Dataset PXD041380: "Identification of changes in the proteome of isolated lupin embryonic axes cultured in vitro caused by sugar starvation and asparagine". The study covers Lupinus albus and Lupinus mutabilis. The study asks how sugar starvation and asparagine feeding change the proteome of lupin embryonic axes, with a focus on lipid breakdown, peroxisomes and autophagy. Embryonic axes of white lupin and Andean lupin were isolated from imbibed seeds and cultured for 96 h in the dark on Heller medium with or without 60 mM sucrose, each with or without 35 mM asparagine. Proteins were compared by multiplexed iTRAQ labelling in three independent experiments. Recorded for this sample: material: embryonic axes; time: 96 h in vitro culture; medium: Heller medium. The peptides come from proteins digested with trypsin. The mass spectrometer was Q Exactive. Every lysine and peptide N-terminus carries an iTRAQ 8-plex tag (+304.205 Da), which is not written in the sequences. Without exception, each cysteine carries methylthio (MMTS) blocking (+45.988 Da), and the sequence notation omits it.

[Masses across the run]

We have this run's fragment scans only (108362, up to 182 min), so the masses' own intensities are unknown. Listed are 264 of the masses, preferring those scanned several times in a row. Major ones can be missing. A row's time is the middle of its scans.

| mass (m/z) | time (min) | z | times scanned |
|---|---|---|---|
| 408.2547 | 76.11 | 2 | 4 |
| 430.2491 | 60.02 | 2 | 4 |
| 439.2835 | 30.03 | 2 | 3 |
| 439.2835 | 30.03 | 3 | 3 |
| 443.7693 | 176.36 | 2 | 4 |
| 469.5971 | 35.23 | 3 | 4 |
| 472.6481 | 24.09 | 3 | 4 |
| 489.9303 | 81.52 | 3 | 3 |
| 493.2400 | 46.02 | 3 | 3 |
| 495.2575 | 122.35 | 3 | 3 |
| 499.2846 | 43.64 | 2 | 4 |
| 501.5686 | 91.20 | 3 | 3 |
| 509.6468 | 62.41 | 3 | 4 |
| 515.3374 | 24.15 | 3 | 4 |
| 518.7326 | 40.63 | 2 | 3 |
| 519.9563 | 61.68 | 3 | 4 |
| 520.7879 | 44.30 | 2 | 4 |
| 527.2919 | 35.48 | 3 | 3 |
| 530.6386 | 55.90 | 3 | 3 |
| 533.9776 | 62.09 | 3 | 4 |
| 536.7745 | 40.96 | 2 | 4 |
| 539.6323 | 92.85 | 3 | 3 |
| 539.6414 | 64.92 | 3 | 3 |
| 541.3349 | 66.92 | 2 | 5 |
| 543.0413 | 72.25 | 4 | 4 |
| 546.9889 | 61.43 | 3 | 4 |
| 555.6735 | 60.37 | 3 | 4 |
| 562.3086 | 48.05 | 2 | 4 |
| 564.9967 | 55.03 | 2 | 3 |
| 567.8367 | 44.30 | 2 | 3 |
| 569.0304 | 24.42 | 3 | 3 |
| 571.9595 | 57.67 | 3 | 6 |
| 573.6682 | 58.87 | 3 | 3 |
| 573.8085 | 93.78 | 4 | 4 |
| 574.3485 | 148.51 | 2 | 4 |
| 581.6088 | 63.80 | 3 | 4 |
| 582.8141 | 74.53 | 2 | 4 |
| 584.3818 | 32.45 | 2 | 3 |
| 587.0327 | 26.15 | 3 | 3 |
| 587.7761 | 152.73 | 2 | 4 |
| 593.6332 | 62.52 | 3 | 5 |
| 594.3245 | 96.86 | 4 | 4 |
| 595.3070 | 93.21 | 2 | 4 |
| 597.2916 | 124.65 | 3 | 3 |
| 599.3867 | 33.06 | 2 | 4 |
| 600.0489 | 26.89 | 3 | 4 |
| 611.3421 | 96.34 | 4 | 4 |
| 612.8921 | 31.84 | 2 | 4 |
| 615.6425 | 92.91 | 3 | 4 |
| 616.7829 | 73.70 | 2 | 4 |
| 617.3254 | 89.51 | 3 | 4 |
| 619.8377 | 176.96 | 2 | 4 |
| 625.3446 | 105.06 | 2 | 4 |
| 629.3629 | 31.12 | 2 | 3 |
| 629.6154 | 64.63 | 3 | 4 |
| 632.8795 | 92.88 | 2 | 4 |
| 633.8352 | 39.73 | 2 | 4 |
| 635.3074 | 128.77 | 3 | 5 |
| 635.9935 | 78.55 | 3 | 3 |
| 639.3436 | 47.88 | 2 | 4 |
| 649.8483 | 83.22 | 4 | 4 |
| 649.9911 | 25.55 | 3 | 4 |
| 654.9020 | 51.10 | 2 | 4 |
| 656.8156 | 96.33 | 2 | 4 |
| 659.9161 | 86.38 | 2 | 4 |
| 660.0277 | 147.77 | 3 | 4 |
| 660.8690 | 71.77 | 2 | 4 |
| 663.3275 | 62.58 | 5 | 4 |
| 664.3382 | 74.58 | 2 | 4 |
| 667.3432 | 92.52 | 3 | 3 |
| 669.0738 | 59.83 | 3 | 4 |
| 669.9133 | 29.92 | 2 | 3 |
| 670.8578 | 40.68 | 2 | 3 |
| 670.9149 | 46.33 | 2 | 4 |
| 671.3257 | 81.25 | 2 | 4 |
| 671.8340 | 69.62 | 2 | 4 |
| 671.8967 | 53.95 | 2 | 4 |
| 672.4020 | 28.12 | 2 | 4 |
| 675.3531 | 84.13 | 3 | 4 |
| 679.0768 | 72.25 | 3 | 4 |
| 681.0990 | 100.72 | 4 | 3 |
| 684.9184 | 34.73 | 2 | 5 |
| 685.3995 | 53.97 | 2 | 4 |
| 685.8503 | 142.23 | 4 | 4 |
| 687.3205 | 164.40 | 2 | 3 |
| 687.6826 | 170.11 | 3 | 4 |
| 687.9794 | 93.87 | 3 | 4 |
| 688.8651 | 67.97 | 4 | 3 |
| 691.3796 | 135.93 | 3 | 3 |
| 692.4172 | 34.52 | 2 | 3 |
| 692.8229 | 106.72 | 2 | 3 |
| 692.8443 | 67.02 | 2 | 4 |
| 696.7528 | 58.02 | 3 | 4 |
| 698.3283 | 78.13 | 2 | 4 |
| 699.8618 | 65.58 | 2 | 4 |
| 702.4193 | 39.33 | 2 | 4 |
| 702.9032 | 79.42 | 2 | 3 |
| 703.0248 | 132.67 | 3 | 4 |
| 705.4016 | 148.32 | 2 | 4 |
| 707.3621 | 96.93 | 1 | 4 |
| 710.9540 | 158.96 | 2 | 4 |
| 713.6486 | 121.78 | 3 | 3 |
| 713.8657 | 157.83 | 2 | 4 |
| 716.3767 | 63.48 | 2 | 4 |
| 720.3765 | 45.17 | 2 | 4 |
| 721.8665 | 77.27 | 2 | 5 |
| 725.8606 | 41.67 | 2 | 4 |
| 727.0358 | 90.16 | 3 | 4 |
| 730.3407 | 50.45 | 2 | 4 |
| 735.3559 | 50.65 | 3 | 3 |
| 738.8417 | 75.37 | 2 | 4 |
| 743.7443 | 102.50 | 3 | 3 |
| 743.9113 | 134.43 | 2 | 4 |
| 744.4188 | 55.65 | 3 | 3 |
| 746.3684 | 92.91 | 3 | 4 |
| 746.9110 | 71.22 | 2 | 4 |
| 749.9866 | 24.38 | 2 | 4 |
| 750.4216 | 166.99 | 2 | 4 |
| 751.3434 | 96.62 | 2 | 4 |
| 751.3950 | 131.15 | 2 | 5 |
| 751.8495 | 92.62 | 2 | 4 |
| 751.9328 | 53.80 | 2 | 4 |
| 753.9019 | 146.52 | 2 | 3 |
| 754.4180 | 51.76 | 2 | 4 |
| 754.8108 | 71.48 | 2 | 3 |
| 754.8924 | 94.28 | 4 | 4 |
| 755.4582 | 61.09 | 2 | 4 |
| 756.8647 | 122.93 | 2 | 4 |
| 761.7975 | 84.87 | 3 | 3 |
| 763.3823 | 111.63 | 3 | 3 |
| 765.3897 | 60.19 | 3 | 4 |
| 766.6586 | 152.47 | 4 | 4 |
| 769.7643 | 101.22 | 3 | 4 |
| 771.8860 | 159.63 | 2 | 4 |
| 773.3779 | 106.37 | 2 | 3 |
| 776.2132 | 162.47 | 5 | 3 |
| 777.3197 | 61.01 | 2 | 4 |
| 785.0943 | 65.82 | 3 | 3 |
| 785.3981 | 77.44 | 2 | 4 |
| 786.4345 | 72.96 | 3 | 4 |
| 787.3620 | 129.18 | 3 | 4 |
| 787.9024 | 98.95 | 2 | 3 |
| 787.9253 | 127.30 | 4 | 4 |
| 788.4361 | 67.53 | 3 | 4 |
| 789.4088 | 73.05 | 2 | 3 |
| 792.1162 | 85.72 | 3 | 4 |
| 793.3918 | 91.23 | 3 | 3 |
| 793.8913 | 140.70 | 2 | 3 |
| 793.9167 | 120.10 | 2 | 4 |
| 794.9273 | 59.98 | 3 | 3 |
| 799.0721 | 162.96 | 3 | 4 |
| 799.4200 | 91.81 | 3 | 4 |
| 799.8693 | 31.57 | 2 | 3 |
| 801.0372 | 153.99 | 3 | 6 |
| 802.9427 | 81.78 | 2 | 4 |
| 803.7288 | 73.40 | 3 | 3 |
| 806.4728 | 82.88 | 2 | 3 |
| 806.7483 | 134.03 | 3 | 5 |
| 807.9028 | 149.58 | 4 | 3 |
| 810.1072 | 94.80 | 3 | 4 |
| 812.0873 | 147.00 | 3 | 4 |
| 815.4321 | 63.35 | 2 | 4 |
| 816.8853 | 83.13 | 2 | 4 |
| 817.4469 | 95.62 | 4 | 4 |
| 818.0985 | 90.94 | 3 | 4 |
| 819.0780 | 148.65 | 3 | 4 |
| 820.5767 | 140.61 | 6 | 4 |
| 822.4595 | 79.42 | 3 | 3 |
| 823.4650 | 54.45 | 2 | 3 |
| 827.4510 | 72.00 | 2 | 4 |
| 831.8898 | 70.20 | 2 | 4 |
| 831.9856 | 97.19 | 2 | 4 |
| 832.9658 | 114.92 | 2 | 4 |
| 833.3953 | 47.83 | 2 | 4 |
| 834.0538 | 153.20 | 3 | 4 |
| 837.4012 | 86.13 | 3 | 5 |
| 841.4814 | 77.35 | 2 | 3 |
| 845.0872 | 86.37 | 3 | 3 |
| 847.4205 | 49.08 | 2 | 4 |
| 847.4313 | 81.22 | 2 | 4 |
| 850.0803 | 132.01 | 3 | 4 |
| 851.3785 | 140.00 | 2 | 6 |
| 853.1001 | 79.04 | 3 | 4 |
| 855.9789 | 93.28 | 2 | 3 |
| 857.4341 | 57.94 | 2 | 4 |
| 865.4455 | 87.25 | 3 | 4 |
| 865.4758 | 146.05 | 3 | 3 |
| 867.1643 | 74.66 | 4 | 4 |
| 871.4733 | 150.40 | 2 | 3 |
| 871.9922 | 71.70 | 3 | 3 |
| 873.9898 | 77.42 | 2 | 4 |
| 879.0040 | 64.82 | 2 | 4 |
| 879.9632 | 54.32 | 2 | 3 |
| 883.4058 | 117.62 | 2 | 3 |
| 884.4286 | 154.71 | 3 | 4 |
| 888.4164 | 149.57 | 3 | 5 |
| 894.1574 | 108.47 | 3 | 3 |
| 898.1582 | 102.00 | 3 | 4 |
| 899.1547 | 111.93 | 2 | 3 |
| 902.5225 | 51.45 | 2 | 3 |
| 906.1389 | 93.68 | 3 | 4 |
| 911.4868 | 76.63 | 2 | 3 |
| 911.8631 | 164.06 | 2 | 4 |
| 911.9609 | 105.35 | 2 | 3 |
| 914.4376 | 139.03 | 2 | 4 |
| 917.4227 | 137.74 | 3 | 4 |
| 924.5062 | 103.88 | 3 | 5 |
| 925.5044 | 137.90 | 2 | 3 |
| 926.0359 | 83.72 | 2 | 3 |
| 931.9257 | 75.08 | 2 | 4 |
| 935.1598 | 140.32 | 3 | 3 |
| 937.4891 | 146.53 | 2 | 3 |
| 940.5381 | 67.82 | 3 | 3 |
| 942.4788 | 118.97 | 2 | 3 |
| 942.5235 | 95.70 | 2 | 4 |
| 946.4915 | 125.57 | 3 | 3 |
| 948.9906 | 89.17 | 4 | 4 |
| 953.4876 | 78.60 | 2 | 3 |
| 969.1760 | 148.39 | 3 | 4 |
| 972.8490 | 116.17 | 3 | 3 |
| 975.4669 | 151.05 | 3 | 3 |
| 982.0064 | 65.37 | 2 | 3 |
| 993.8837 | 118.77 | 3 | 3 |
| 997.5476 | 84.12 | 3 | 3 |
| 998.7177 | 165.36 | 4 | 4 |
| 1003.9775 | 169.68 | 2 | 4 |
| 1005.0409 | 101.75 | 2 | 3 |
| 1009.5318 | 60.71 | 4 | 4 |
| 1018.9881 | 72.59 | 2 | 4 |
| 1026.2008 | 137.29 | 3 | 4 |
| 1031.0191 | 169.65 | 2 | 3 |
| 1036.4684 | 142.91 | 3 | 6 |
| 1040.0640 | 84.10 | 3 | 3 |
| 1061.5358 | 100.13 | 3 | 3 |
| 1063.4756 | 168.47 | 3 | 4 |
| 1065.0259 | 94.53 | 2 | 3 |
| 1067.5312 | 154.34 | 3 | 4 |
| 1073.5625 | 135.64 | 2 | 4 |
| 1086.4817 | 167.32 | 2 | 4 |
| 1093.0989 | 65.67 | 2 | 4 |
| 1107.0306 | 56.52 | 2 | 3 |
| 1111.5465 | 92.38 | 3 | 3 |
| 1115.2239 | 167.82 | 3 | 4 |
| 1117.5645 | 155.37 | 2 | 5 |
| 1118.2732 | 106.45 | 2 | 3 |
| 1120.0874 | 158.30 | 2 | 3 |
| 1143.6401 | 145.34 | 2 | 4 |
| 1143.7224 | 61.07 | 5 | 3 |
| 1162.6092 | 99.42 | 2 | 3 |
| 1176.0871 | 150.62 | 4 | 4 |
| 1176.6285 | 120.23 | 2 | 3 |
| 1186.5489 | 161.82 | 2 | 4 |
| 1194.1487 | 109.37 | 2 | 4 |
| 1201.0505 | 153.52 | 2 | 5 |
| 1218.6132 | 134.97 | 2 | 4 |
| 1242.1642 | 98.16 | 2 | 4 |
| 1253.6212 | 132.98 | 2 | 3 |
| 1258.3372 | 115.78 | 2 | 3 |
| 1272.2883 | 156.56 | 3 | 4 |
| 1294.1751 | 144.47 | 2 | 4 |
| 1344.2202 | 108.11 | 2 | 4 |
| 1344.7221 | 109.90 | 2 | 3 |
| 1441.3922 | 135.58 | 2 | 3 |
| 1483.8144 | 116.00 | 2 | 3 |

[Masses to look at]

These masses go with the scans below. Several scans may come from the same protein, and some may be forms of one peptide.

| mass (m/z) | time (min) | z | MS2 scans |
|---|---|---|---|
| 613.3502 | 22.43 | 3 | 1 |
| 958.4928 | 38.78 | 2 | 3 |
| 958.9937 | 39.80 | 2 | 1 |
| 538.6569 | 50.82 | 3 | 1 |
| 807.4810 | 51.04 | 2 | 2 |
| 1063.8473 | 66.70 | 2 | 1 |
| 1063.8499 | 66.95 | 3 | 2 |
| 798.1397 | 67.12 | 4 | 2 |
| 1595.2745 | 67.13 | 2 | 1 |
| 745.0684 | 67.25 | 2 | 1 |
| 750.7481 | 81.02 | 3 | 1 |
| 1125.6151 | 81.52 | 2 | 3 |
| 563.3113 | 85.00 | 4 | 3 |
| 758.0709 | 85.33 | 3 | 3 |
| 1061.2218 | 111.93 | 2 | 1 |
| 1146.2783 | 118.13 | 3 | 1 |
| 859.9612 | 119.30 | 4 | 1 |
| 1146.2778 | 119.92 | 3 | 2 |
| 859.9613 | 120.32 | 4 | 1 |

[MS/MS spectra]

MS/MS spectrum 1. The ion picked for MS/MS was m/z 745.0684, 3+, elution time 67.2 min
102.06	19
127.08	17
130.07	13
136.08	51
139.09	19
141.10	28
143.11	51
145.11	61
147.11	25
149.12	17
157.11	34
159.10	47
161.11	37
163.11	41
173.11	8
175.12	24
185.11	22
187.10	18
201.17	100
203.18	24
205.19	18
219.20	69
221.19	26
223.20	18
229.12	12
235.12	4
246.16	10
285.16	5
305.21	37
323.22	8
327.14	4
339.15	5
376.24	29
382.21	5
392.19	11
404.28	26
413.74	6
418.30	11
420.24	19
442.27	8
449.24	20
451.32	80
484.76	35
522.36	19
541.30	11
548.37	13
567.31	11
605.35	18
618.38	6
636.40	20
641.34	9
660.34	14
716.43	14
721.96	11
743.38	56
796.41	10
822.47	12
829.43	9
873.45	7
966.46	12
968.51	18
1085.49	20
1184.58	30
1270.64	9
Assignments:
  451.32 y1
  305.21 tag ion
  484.76 b7++
  636.40 y3
  449.24 b6++
  102.06 imm. E
  522.36 y2
  968.51 b7
  822.47 y4
  541.30 b8++
  567.31 y7-H2O++
  641.34 b10++
  442.27 b1
Likeliest peptide: HTPEGAALEAEWNAK selected as M+1 0.99

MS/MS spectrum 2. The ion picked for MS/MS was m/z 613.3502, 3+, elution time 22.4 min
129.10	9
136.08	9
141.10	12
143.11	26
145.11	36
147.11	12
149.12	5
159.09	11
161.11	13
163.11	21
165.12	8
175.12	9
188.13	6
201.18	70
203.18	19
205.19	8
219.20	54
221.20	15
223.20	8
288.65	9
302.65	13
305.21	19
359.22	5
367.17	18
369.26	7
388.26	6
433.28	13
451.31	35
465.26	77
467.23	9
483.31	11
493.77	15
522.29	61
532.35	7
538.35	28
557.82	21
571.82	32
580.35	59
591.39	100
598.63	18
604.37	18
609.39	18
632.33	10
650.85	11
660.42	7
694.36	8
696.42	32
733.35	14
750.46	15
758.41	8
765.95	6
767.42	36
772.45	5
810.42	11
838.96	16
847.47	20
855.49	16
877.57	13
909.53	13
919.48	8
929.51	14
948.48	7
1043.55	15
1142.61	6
Assignments:
  465.26 b6++
  522.29 b8++
  451.31 y1
  696.42 y4
  571.82 b9++
  538.35 y2
  609.39 y3
  1043.55 b8
  493.77 b7++
  929.51 b6
  909.53 y7
  650.85 b11++
  694.36 b12++
  660.42 b3
  532.35 b2
  1142.61 b9
  359.22 b4++
Likeliest peptide: RAQGPDGGVSASK 0.99

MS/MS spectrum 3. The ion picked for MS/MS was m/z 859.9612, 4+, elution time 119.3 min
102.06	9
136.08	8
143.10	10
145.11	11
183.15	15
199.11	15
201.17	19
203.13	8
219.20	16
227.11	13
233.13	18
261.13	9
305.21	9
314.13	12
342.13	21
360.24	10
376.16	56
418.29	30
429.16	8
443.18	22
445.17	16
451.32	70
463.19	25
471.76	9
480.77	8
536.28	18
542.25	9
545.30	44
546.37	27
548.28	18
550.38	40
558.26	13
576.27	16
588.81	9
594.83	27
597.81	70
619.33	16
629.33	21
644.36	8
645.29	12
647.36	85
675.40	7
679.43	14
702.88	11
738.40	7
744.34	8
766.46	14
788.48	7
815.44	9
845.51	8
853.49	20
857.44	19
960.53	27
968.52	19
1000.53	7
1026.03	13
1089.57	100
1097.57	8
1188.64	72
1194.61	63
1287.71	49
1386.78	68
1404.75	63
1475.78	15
Assignments: none
Likeliest peptide: no peptide assigned

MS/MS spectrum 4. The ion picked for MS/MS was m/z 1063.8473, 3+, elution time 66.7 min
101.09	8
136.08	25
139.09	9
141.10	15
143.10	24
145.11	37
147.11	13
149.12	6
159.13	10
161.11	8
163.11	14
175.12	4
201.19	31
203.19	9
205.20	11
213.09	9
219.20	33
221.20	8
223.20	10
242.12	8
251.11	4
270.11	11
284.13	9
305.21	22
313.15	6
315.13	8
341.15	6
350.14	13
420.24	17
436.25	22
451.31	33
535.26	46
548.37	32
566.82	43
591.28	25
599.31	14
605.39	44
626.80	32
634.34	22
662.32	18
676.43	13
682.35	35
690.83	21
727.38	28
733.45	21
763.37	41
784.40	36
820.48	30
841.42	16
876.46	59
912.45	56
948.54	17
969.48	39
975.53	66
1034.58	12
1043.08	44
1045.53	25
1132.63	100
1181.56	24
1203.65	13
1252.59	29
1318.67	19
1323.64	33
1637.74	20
Assignments:
  912.45 b6
  605.39 y3
  969.48 b7
  784.40 b4
  451.31 y1
  548.37 y2
  820.48 y6
  727.38 b3
  136.08 imm. Y
  1181.56 b9
  436.25 b1
  305.21 tag ion
  733.45 y5
  841.42 b5
  599.31 b2
  676.43 y4
  350.14 internal-ADY
  270.11 internal-GPD
  315.13 internal-GAAD
  341.15 internal-AGPD
  313.15 internal-APSG
Likeliest peptide: MYQGGAGPDVGGAADYADAPSGGSGAGPK 0.99

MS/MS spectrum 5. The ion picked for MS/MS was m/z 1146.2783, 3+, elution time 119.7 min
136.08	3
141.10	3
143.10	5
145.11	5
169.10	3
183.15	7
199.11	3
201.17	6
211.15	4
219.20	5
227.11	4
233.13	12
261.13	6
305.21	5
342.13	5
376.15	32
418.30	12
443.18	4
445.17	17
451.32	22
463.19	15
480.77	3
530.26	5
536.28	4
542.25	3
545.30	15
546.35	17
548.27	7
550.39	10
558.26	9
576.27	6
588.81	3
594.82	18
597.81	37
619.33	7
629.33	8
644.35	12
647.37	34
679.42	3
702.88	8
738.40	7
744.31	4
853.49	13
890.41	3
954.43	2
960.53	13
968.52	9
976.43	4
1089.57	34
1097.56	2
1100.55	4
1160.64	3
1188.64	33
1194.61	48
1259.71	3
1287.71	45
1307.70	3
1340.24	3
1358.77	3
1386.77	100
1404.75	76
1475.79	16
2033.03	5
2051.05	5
Assignments: none
Likeliest peptide: not identified

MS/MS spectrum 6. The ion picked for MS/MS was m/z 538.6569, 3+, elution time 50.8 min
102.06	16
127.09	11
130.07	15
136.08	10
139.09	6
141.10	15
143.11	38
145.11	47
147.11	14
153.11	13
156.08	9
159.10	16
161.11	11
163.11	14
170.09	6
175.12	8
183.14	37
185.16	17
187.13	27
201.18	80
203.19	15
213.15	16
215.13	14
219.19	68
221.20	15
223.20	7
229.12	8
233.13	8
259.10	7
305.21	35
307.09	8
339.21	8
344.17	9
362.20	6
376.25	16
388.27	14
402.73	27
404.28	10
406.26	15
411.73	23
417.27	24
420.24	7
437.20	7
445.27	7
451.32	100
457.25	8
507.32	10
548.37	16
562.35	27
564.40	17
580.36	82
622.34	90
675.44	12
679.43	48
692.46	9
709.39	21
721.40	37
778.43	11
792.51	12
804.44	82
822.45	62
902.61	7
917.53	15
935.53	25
Assignments:
  451.32 y1
  622.34 b3
  580.36 y2
  804.44 b5-H2O
  822.45 b5
  679.43 y3
  721.40 b4
  305.21 tag ion
  562.35 y2-H2O
  935.53 b6
  406.26 b1
  917.53 b6-H2O
  792.51 y4
  229.12 internal-VE
Likeliest peptide: TTDVTLVEK 0.99

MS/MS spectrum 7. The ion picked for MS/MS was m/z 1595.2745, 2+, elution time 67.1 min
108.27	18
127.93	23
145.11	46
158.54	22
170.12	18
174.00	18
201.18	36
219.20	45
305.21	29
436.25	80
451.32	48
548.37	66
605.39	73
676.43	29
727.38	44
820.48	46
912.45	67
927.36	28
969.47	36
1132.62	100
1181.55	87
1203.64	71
The same neutral mass as scan 4, in a different charge state and at about the same time. Shared peaks include that scan's b6, b7, b9, y1, y2, y3, y4 and y6.
Assignments:
  1181.55 b9
  436.25 b1
  605.39 y3
  912.45 b6
  548.37 y2
  451.32 y1
  820.48 y6
  727.38 b3
  969.47 b7
  305.21 tag ion
  676.43 y4
Likeliest peptide: MYQGGAGPDVGGAADYADAPSGGSGAGPK 0.90

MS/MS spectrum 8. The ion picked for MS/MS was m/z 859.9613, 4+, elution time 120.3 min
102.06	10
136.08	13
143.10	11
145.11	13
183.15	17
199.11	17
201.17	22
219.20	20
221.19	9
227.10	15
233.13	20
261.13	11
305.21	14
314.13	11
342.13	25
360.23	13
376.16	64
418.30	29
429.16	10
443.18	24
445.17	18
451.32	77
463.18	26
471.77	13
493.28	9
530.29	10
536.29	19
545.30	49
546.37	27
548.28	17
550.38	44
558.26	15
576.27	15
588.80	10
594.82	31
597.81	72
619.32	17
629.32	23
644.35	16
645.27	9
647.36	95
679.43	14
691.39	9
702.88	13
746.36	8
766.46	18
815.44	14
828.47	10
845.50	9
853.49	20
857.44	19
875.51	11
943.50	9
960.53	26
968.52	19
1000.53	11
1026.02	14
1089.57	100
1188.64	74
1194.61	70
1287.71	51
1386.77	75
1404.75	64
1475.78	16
Assignments: none
Likeliest peptide: no peptide assigned

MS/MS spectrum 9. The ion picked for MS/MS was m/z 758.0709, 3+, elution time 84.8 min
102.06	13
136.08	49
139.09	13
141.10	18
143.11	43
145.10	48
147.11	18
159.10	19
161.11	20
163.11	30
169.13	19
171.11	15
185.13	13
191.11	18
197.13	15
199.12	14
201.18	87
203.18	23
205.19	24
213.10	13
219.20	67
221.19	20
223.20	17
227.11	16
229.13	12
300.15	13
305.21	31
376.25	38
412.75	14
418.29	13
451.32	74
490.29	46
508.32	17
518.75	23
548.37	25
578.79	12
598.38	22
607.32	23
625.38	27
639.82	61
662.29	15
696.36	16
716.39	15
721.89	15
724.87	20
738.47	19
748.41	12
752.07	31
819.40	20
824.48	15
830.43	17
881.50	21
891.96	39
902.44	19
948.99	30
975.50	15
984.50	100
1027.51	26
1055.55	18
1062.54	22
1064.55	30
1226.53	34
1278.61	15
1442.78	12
Assignments:
  451.32 y1
  490.29 b2
  891.96 y13++
  376.25 b1
  305.21 tag ion
  752.07 parent-H2O+++
  948.99 y14++
  598.38 y2
  881.50 y5
  830.43 b5
  721.89 y10++
  1278.61 b9
  716.39 b4
  824.48 y4
  412.75 y4++
  1442.78 y10
Likeliest peptide: ANPENPSIELGPEFK + a sodium ion in place of a proton (+21.982 Da) (site open) 0.90

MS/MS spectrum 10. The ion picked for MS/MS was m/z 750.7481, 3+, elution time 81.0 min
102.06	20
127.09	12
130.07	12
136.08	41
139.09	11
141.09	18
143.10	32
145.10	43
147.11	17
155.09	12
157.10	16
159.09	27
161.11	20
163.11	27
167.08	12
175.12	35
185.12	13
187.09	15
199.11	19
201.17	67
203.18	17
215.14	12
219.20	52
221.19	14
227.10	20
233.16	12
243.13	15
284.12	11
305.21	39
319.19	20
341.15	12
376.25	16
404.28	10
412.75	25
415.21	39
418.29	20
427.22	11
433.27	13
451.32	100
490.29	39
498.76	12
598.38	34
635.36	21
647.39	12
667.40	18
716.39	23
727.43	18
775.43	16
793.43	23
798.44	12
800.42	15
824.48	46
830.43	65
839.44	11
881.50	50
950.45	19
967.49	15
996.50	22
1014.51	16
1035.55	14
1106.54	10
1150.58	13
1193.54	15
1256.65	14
Against scan 9, the neutral mass is about 21.97 Da lighter. Recurring here: scan 9's b2, b4, b5, y1, y2, y4, y4++ and y5. Shifted by that mass: that scan's b9 to 1256.65.
Assignments:
  451.32 y1
  830.43 b5
  881.50 y5
  824.48 y4
  490.29 b2
  598.38 y2
  412.75 y4++
  716.39 b4
  996.50 b7-H2O
  727.43 y3
  376.25 b1
  1014.51 b7
  1256.65 b9
  427.22 internal-PSIE
Likeliest peptide: ANPENPSIELGPEFK 0.99

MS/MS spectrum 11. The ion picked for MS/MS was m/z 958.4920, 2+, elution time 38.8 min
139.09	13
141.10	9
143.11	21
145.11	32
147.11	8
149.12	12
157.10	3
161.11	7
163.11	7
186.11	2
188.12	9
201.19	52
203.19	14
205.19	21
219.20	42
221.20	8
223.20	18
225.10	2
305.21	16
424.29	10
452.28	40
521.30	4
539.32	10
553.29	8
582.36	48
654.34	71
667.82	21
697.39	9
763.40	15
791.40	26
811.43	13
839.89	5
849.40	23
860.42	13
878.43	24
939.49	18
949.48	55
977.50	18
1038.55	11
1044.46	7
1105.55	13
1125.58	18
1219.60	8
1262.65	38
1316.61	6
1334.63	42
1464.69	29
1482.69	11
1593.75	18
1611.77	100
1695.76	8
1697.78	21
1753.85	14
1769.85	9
Assignments:
  654.34 b3
  949.48 parent-H2O++
  452.28 b1
  1262.65 y11
  1464.69 y13
  878.43 y7
  305.21 tag ion
  860.42 y7-H2O
  1038.55 b7
  424.29 a1
  539.32 b2
  521.30 b2-H2O
Likeliest peptide: FSDPSSLQLM[+15.9949]EVSR 0.40

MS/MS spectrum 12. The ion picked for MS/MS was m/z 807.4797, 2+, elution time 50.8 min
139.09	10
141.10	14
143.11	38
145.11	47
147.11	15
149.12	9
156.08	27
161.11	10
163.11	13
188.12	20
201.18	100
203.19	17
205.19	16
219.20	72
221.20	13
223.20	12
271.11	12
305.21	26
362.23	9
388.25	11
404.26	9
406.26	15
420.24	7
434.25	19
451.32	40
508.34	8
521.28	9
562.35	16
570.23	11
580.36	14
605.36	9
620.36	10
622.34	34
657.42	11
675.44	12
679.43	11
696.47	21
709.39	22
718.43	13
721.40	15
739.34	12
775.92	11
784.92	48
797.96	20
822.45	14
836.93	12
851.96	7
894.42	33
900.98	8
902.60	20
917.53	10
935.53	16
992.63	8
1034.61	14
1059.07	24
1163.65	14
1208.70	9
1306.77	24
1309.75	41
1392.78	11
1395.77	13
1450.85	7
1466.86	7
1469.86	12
Same neutral mass as scan 6, at another charge and at about the same time. Shared peaks include scan 6's b1, b3, b4, b5, b6, y1, y2 and y3.
Assignments:
  451.32 y1
  622.34 b3
  305.21 tag ion
  935.53 b6
  562.35 y2-H2O
  406.26 b1
  721.40 b4
  1163.65 b8
  822.45 b5
  580.36 y2
  1034.61 b7
  679.43 y3
  917.53 b6-H2O
  1208.70 y8
  992.63 y6
Likeliest peptide: TTDVTLVEK 0.99

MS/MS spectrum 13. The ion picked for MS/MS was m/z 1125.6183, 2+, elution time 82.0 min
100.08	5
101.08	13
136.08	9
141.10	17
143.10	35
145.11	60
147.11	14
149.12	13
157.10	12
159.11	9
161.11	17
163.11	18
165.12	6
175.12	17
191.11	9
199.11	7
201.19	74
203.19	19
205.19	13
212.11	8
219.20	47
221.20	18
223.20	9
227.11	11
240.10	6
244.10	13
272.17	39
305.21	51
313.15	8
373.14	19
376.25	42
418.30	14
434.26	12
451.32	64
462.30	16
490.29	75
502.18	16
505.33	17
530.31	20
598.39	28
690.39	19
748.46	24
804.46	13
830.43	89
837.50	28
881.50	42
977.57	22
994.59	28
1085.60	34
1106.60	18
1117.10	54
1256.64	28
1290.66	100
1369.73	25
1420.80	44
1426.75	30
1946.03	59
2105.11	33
The same neutral mass as scan 10, at another charge. Recurring here: that scan's b1, b2, b5, b9, y1, y2 and y5.
Assignments:
  830.43 b5
  490.29 b2
  451.32 y1
  1117.10 parent-NH3++
  305.21 tag ion
  1420.80 y10
  881.50 y5
  376.25 b1
  1426.75 b11
  994.59 y6
  598.39 y2
  1256.64 b9
  1369.73 b10
  977.57 y6-NH3
  1106.60 y7-NH3
  462.30 a2
Likeliest peptide: ANPENPSIELGPEFK 0.99

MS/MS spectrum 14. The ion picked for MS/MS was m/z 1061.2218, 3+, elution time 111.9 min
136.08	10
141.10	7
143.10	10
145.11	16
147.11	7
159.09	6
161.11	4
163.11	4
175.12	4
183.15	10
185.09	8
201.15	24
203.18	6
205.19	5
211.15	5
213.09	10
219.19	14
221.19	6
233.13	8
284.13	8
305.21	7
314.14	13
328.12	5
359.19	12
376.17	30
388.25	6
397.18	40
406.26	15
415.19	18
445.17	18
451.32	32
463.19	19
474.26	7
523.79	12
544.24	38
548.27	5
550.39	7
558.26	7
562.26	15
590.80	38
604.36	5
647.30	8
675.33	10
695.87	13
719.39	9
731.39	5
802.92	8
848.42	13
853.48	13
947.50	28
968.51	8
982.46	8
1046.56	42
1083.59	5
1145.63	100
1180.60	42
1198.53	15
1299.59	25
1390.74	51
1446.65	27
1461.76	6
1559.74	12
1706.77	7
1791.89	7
Assignments:
  1145.63 b8
  1390.74 y10
  1046.56 b7
  1180.60 y8
  590.80 y8++
  451.32 y1
  947.50 b6
  463.19 internal-PYDS
  406.26 b1
  848.42 b5
  695.87 y10++
  183.15 internal-PL-CO
  136.08 imm. Y
  719.39 b4
  647.30 internal-PYDSLA
  968.51 y6
  305.21 tag ion
  550.39 y2
  1461.76 y11
  731.39 y11++
  211.15 internal-PL
  604.36 b3
Likeliest peptide: TPTDEVVVPYDSLAPLPDDSSEVK 0.99

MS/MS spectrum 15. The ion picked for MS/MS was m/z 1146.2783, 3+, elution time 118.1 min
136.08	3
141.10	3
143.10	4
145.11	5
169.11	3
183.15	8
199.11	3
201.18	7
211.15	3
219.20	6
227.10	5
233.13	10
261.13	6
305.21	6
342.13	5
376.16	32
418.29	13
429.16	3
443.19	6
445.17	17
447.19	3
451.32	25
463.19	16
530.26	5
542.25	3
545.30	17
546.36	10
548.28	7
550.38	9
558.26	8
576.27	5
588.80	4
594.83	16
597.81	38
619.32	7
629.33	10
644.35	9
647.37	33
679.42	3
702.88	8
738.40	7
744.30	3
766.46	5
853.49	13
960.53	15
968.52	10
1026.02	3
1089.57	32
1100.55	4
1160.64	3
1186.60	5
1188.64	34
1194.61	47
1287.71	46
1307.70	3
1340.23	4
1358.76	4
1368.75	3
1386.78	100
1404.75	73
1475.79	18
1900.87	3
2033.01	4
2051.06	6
Assignments: none
Likeliest peptide: none found

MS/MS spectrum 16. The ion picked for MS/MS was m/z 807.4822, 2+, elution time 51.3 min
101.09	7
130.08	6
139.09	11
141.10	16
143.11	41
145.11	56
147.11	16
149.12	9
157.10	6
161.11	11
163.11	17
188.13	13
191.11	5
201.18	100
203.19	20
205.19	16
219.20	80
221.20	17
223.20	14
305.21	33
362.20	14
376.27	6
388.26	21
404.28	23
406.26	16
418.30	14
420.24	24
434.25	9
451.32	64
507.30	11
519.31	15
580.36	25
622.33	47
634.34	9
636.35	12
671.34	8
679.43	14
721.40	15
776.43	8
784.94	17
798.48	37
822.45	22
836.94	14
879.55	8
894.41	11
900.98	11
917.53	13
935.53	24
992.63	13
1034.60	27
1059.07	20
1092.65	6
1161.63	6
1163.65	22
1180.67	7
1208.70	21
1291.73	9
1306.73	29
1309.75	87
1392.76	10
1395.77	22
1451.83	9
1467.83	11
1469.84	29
The same neutral mass as scan 6, in a different charge state and at about the same time. Recurring here: scan 6's b1, b3, b4, b5, b6, y1, y2 and y3.
Assignments:
  451.32 y1
  622.33 b3
  798.48 parent-H2O++
  305.21 tag ion
  1034.60 b7
  580.36 y2
  935.53 b6
  822.45 b5
  1163.65 b8
  1208.70 y8
  406.26 b1
  721.40 b4
  679.43 y3
  917.53 b6-H2O
  992.63 y6
  507.30 b2
Likeliest peptide: TTDVTLVEK 0.95

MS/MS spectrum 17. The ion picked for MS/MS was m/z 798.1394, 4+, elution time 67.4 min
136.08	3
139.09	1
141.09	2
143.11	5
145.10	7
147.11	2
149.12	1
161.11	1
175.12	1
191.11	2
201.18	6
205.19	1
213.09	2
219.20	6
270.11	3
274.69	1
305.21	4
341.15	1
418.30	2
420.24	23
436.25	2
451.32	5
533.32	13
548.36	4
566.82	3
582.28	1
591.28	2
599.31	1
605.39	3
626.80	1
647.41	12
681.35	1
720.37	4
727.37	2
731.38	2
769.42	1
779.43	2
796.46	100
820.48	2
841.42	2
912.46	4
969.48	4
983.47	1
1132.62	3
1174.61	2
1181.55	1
The same neutral mass as scan 7, at another charge and at about the same time. Recurring here: scan 7's b1, b3, b6, b7, b9, y1, y3 and y6.
Assignments:
  451.32 y1
  912.46 b6
  969.48 b7
  305.21 tag ion
  136.08 imm. Y
  605.39 y3
  841.42 b5
  436.25 b1
  820.48 y6
  727.37 b3
  274.69 y2++
  1181.55 b9
  599.31 b2
Likeliest peptide: MYQGGAGPDVGGAADYADAPSGGSGAGPK 0.90

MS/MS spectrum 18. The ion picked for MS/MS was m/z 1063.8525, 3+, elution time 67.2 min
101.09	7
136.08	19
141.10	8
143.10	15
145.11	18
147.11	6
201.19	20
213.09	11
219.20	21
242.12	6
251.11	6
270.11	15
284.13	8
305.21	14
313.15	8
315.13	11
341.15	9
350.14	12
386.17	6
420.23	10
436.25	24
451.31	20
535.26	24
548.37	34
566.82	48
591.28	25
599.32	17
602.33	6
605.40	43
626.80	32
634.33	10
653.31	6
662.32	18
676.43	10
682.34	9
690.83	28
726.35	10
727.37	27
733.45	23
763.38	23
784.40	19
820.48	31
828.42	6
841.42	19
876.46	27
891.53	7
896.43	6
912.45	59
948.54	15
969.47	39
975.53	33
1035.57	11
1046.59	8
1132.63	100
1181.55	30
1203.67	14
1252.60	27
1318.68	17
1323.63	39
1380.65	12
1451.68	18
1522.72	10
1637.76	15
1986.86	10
Same neutral mass as scan 7, at another charge and at about the same time. Recurring here: that scan's b3, b6, b7, b9, y2, y3, y4 and y6.
Assignments:
  912.45 b6
  605.40 y3
  969.47 b7
  548.37 y2
  820.48 y6
  1181.55 b9
  727.37 b3
  436.25 b1
  733.45 y5
  136.08 imm. Y
  784.40 b4
  841.42 b5
  599.32 b2
  305.21 tag ion
  350.14 internal-ADY
  315.13 internal-GAAD
  676.43 y4
  313.15 internal-APSG
  386.17 internal-PSGGS
Likeliest peptide: MYQGGAGPDVGGAADYADAPSGGSGAGPK 0.99

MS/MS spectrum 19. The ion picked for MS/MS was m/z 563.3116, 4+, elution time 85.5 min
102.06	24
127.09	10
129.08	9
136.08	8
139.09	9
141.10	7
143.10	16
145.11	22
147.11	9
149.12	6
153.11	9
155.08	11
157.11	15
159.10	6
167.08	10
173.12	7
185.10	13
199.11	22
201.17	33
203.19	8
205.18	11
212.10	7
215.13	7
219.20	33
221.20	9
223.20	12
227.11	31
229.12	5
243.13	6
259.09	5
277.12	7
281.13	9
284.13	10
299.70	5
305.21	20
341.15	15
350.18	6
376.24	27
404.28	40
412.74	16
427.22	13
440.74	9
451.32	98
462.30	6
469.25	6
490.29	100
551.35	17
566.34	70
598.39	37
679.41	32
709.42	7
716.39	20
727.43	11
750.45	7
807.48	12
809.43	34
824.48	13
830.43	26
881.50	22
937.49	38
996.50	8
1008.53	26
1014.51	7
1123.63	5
Same neutral mass as scan 13, at another charge, but 3 min later. The peaks in common include scan 13's b2, b5, y1, y2 and y5.
Assignments:
  490.29 b2
  451.32 y1
  598.39 y2
  830.43 b5
  881.50 y5
  305.21 tag ion
  716.39 b4
  412.74 y4++
  341.15 internal-NPE
  427.22 internal-PSIE
  824.48 y4
  727.43 y3
  996.50 b7-H2O
  709.42 y3-H2O
  1014.51 b7
  462.30 a2
  299.70 y2++
  1123.63 y7
Likeliest peptide: ANPENPSIELGPEFK 0.99
Probable second peptide in the scan: VFEEAGALDK [z=3] - b2 551.35, y2 566.34, y5 807.48, b4 809.43, b6 937.49, b7 1008.53

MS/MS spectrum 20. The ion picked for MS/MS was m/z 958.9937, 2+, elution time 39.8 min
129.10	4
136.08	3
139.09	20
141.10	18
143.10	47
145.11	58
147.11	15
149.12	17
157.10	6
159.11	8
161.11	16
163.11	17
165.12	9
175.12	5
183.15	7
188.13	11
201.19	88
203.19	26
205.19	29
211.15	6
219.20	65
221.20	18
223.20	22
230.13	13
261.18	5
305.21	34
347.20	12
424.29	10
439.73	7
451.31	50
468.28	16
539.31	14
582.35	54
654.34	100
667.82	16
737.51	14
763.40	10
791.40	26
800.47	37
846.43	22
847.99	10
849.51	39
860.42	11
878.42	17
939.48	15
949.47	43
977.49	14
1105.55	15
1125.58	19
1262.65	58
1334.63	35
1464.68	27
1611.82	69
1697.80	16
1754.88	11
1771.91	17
Assignments:
  654.34 b3
  1262.65 y11
  949.47 parent-H2O++
  305.21 tag ion
  1464.68 y13
  878.42 y7
  539.31 b2
  860.42 y7-H2O
  424.29 a1
  175.12 y1
Likeliest peptide: FSDPSSLQLM[+15.9949]EVSR selected as M+1 0.50

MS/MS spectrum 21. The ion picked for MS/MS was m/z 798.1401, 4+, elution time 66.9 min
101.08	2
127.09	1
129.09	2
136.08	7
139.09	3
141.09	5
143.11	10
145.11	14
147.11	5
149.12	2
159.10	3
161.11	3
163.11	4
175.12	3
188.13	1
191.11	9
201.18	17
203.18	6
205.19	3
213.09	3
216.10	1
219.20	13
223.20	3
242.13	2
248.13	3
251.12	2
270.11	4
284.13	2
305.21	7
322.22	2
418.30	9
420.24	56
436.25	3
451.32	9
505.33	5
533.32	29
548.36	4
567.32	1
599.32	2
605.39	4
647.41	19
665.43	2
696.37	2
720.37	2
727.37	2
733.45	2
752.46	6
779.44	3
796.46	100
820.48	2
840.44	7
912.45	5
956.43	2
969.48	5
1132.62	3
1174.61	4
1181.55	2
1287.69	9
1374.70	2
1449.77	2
Same precursor as scan 17. Recurring here: scan 17's b2, b3, b6, b7, b9, y1, y3 and y6.
Assignments:
  451.32 y1
  305.21 tag ion
  136.08 imm. Y
  912.45 b6
  969.48 b7
  605.39 y3
  436.25 b1
  1181.55 b9
  727.37 b3
  599.32 b2
  733.45 y5
  820.48 y6
Likeliest peptide: MYQGGAGPDVGGAADYADAPSGGSGAGPK 0.90

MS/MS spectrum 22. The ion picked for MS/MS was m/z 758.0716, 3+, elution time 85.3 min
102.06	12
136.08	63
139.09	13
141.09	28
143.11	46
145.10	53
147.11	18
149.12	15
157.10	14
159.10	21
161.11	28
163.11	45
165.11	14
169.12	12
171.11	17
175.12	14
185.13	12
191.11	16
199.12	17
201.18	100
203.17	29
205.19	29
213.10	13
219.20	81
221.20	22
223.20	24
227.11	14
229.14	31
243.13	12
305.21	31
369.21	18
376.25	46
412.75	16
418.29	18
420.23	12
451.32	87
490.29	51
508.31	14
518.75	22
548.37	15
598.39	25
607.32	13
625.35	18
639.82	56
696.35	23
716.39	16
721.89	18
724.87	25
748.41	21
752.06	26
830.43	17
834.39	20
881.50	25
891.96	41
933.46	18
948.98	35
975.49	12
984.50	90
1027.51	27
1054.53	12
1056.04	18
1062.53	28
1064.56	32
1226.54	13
Assignments: none
Likeliest peptide: unassigned

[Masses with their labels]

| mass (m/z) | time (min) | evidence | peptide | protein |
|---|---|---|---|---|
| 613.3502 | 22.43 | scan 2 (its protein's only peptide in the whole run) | RAQGPDGGVSASK | Nicotinate phosphoribosyltransferase (A0AAV1WTX3) (rests on one peptide) |
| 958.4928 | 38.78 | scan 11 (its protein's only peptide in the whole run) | FSDPSSLQLM[+15.9949]EVSR (only a guess) | DUF4378 domain-containing protein (A0AAV1XKU8), if the peptide is right (rests on one peptide) |
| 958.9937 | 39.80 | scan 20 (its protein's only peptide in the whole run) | FSDPSSLQLM[+15.9949]EVSR selected as M+1 (uncertain) | DUF4378 domain-containing protein (A0AAV1XKU8), if the peptide is right (rests on one peptide) |
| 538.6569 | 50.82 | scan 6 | TTDVTLVEK | transketolase (A0AAV1XHL9) |
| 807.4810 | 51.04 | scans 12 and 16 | TTDVTLVEK | transketolase (A0AAV1XHL9) |
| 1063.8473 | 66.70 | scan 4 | MYQGGAGPDVGGAADYADAPSGGSGAGPK | Putative Heat shock protein 70 family (A0A6A4NDZ9) |
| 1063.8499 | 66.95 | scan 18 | MYQGGAGPDVGGAADYADAPSGGSGAGPK | Putative Heat shock protein 70 family (A0A6A4NDZ9) |
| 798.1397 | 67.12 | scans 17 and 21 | MYQGGAGPDVGGAADYADAPSGGSGAGPK | Putative Heat shock protein 70 family (A0A6A4NDZ9) |
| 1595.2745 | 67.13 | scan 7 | MYQGGAGPDVGGAADYADAPSGGSGAGPK | Putative Heat shock protein 70 family (A0A6A4NDZ9) |
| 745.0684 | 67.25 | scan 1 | HTPEGAALEAEWNAK selected as M+1 | transketolase (A0AAV1XHL9) |
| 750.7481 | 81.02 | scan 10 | ANPENPSIELGPEFK | UTP--glucose-1-phosphate uridylyltransferase (A0A6A4PDV9) |
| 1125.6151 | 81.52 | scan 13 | ANPENPSIELGPEFK | UTP--glucose-1-phosphate uridylyltransferase (A0A6A4PDV9) |
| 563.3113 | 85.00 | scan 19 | ANPENPSIELGPEFK | UTP--glucose-1-phosphate uridylyltransferase (A0A6A4PDV9) |
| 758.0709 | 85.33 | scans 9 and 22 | ANPENPSIELGPEFK and a sodium ion in place of a proton (+21.982 Da), position not fixed by the fragments | UTP--glucose-1-phosphate uridylyltransferase (A0A6A4PDV9) |
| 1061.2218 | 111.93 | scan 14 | TPTDEVVVPYDSLAPLPDDSSEVK | UTP--glucose-1-phosphate uridylyltransferase (A0A6A4PDV9) |
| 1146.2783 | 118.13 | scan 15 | no label | - |
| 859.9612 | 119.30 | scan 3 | no label | - |
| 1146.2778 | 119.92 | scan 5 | no label | - |
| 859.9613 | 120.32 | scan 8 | no label | - |

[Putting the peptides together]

- Scans 1, 6, 12 and 16: 2 peptides of transketolase (LLUT_LOCUS21694, A0AAV1XHL9, Lupinus luteus). These scans cover residues 81-89 and 382-396 of its 747 residues.
- Scans 9, 10, 13, 14 and 19: 2 peptides of UTP--glucose-1-phosphate uridylyltransferase (Lalb_Chr15g0085251, A0A6A4PDV9, Lupinus albus). These scans cover residues 52-75 and 388-402 of its 470 residues.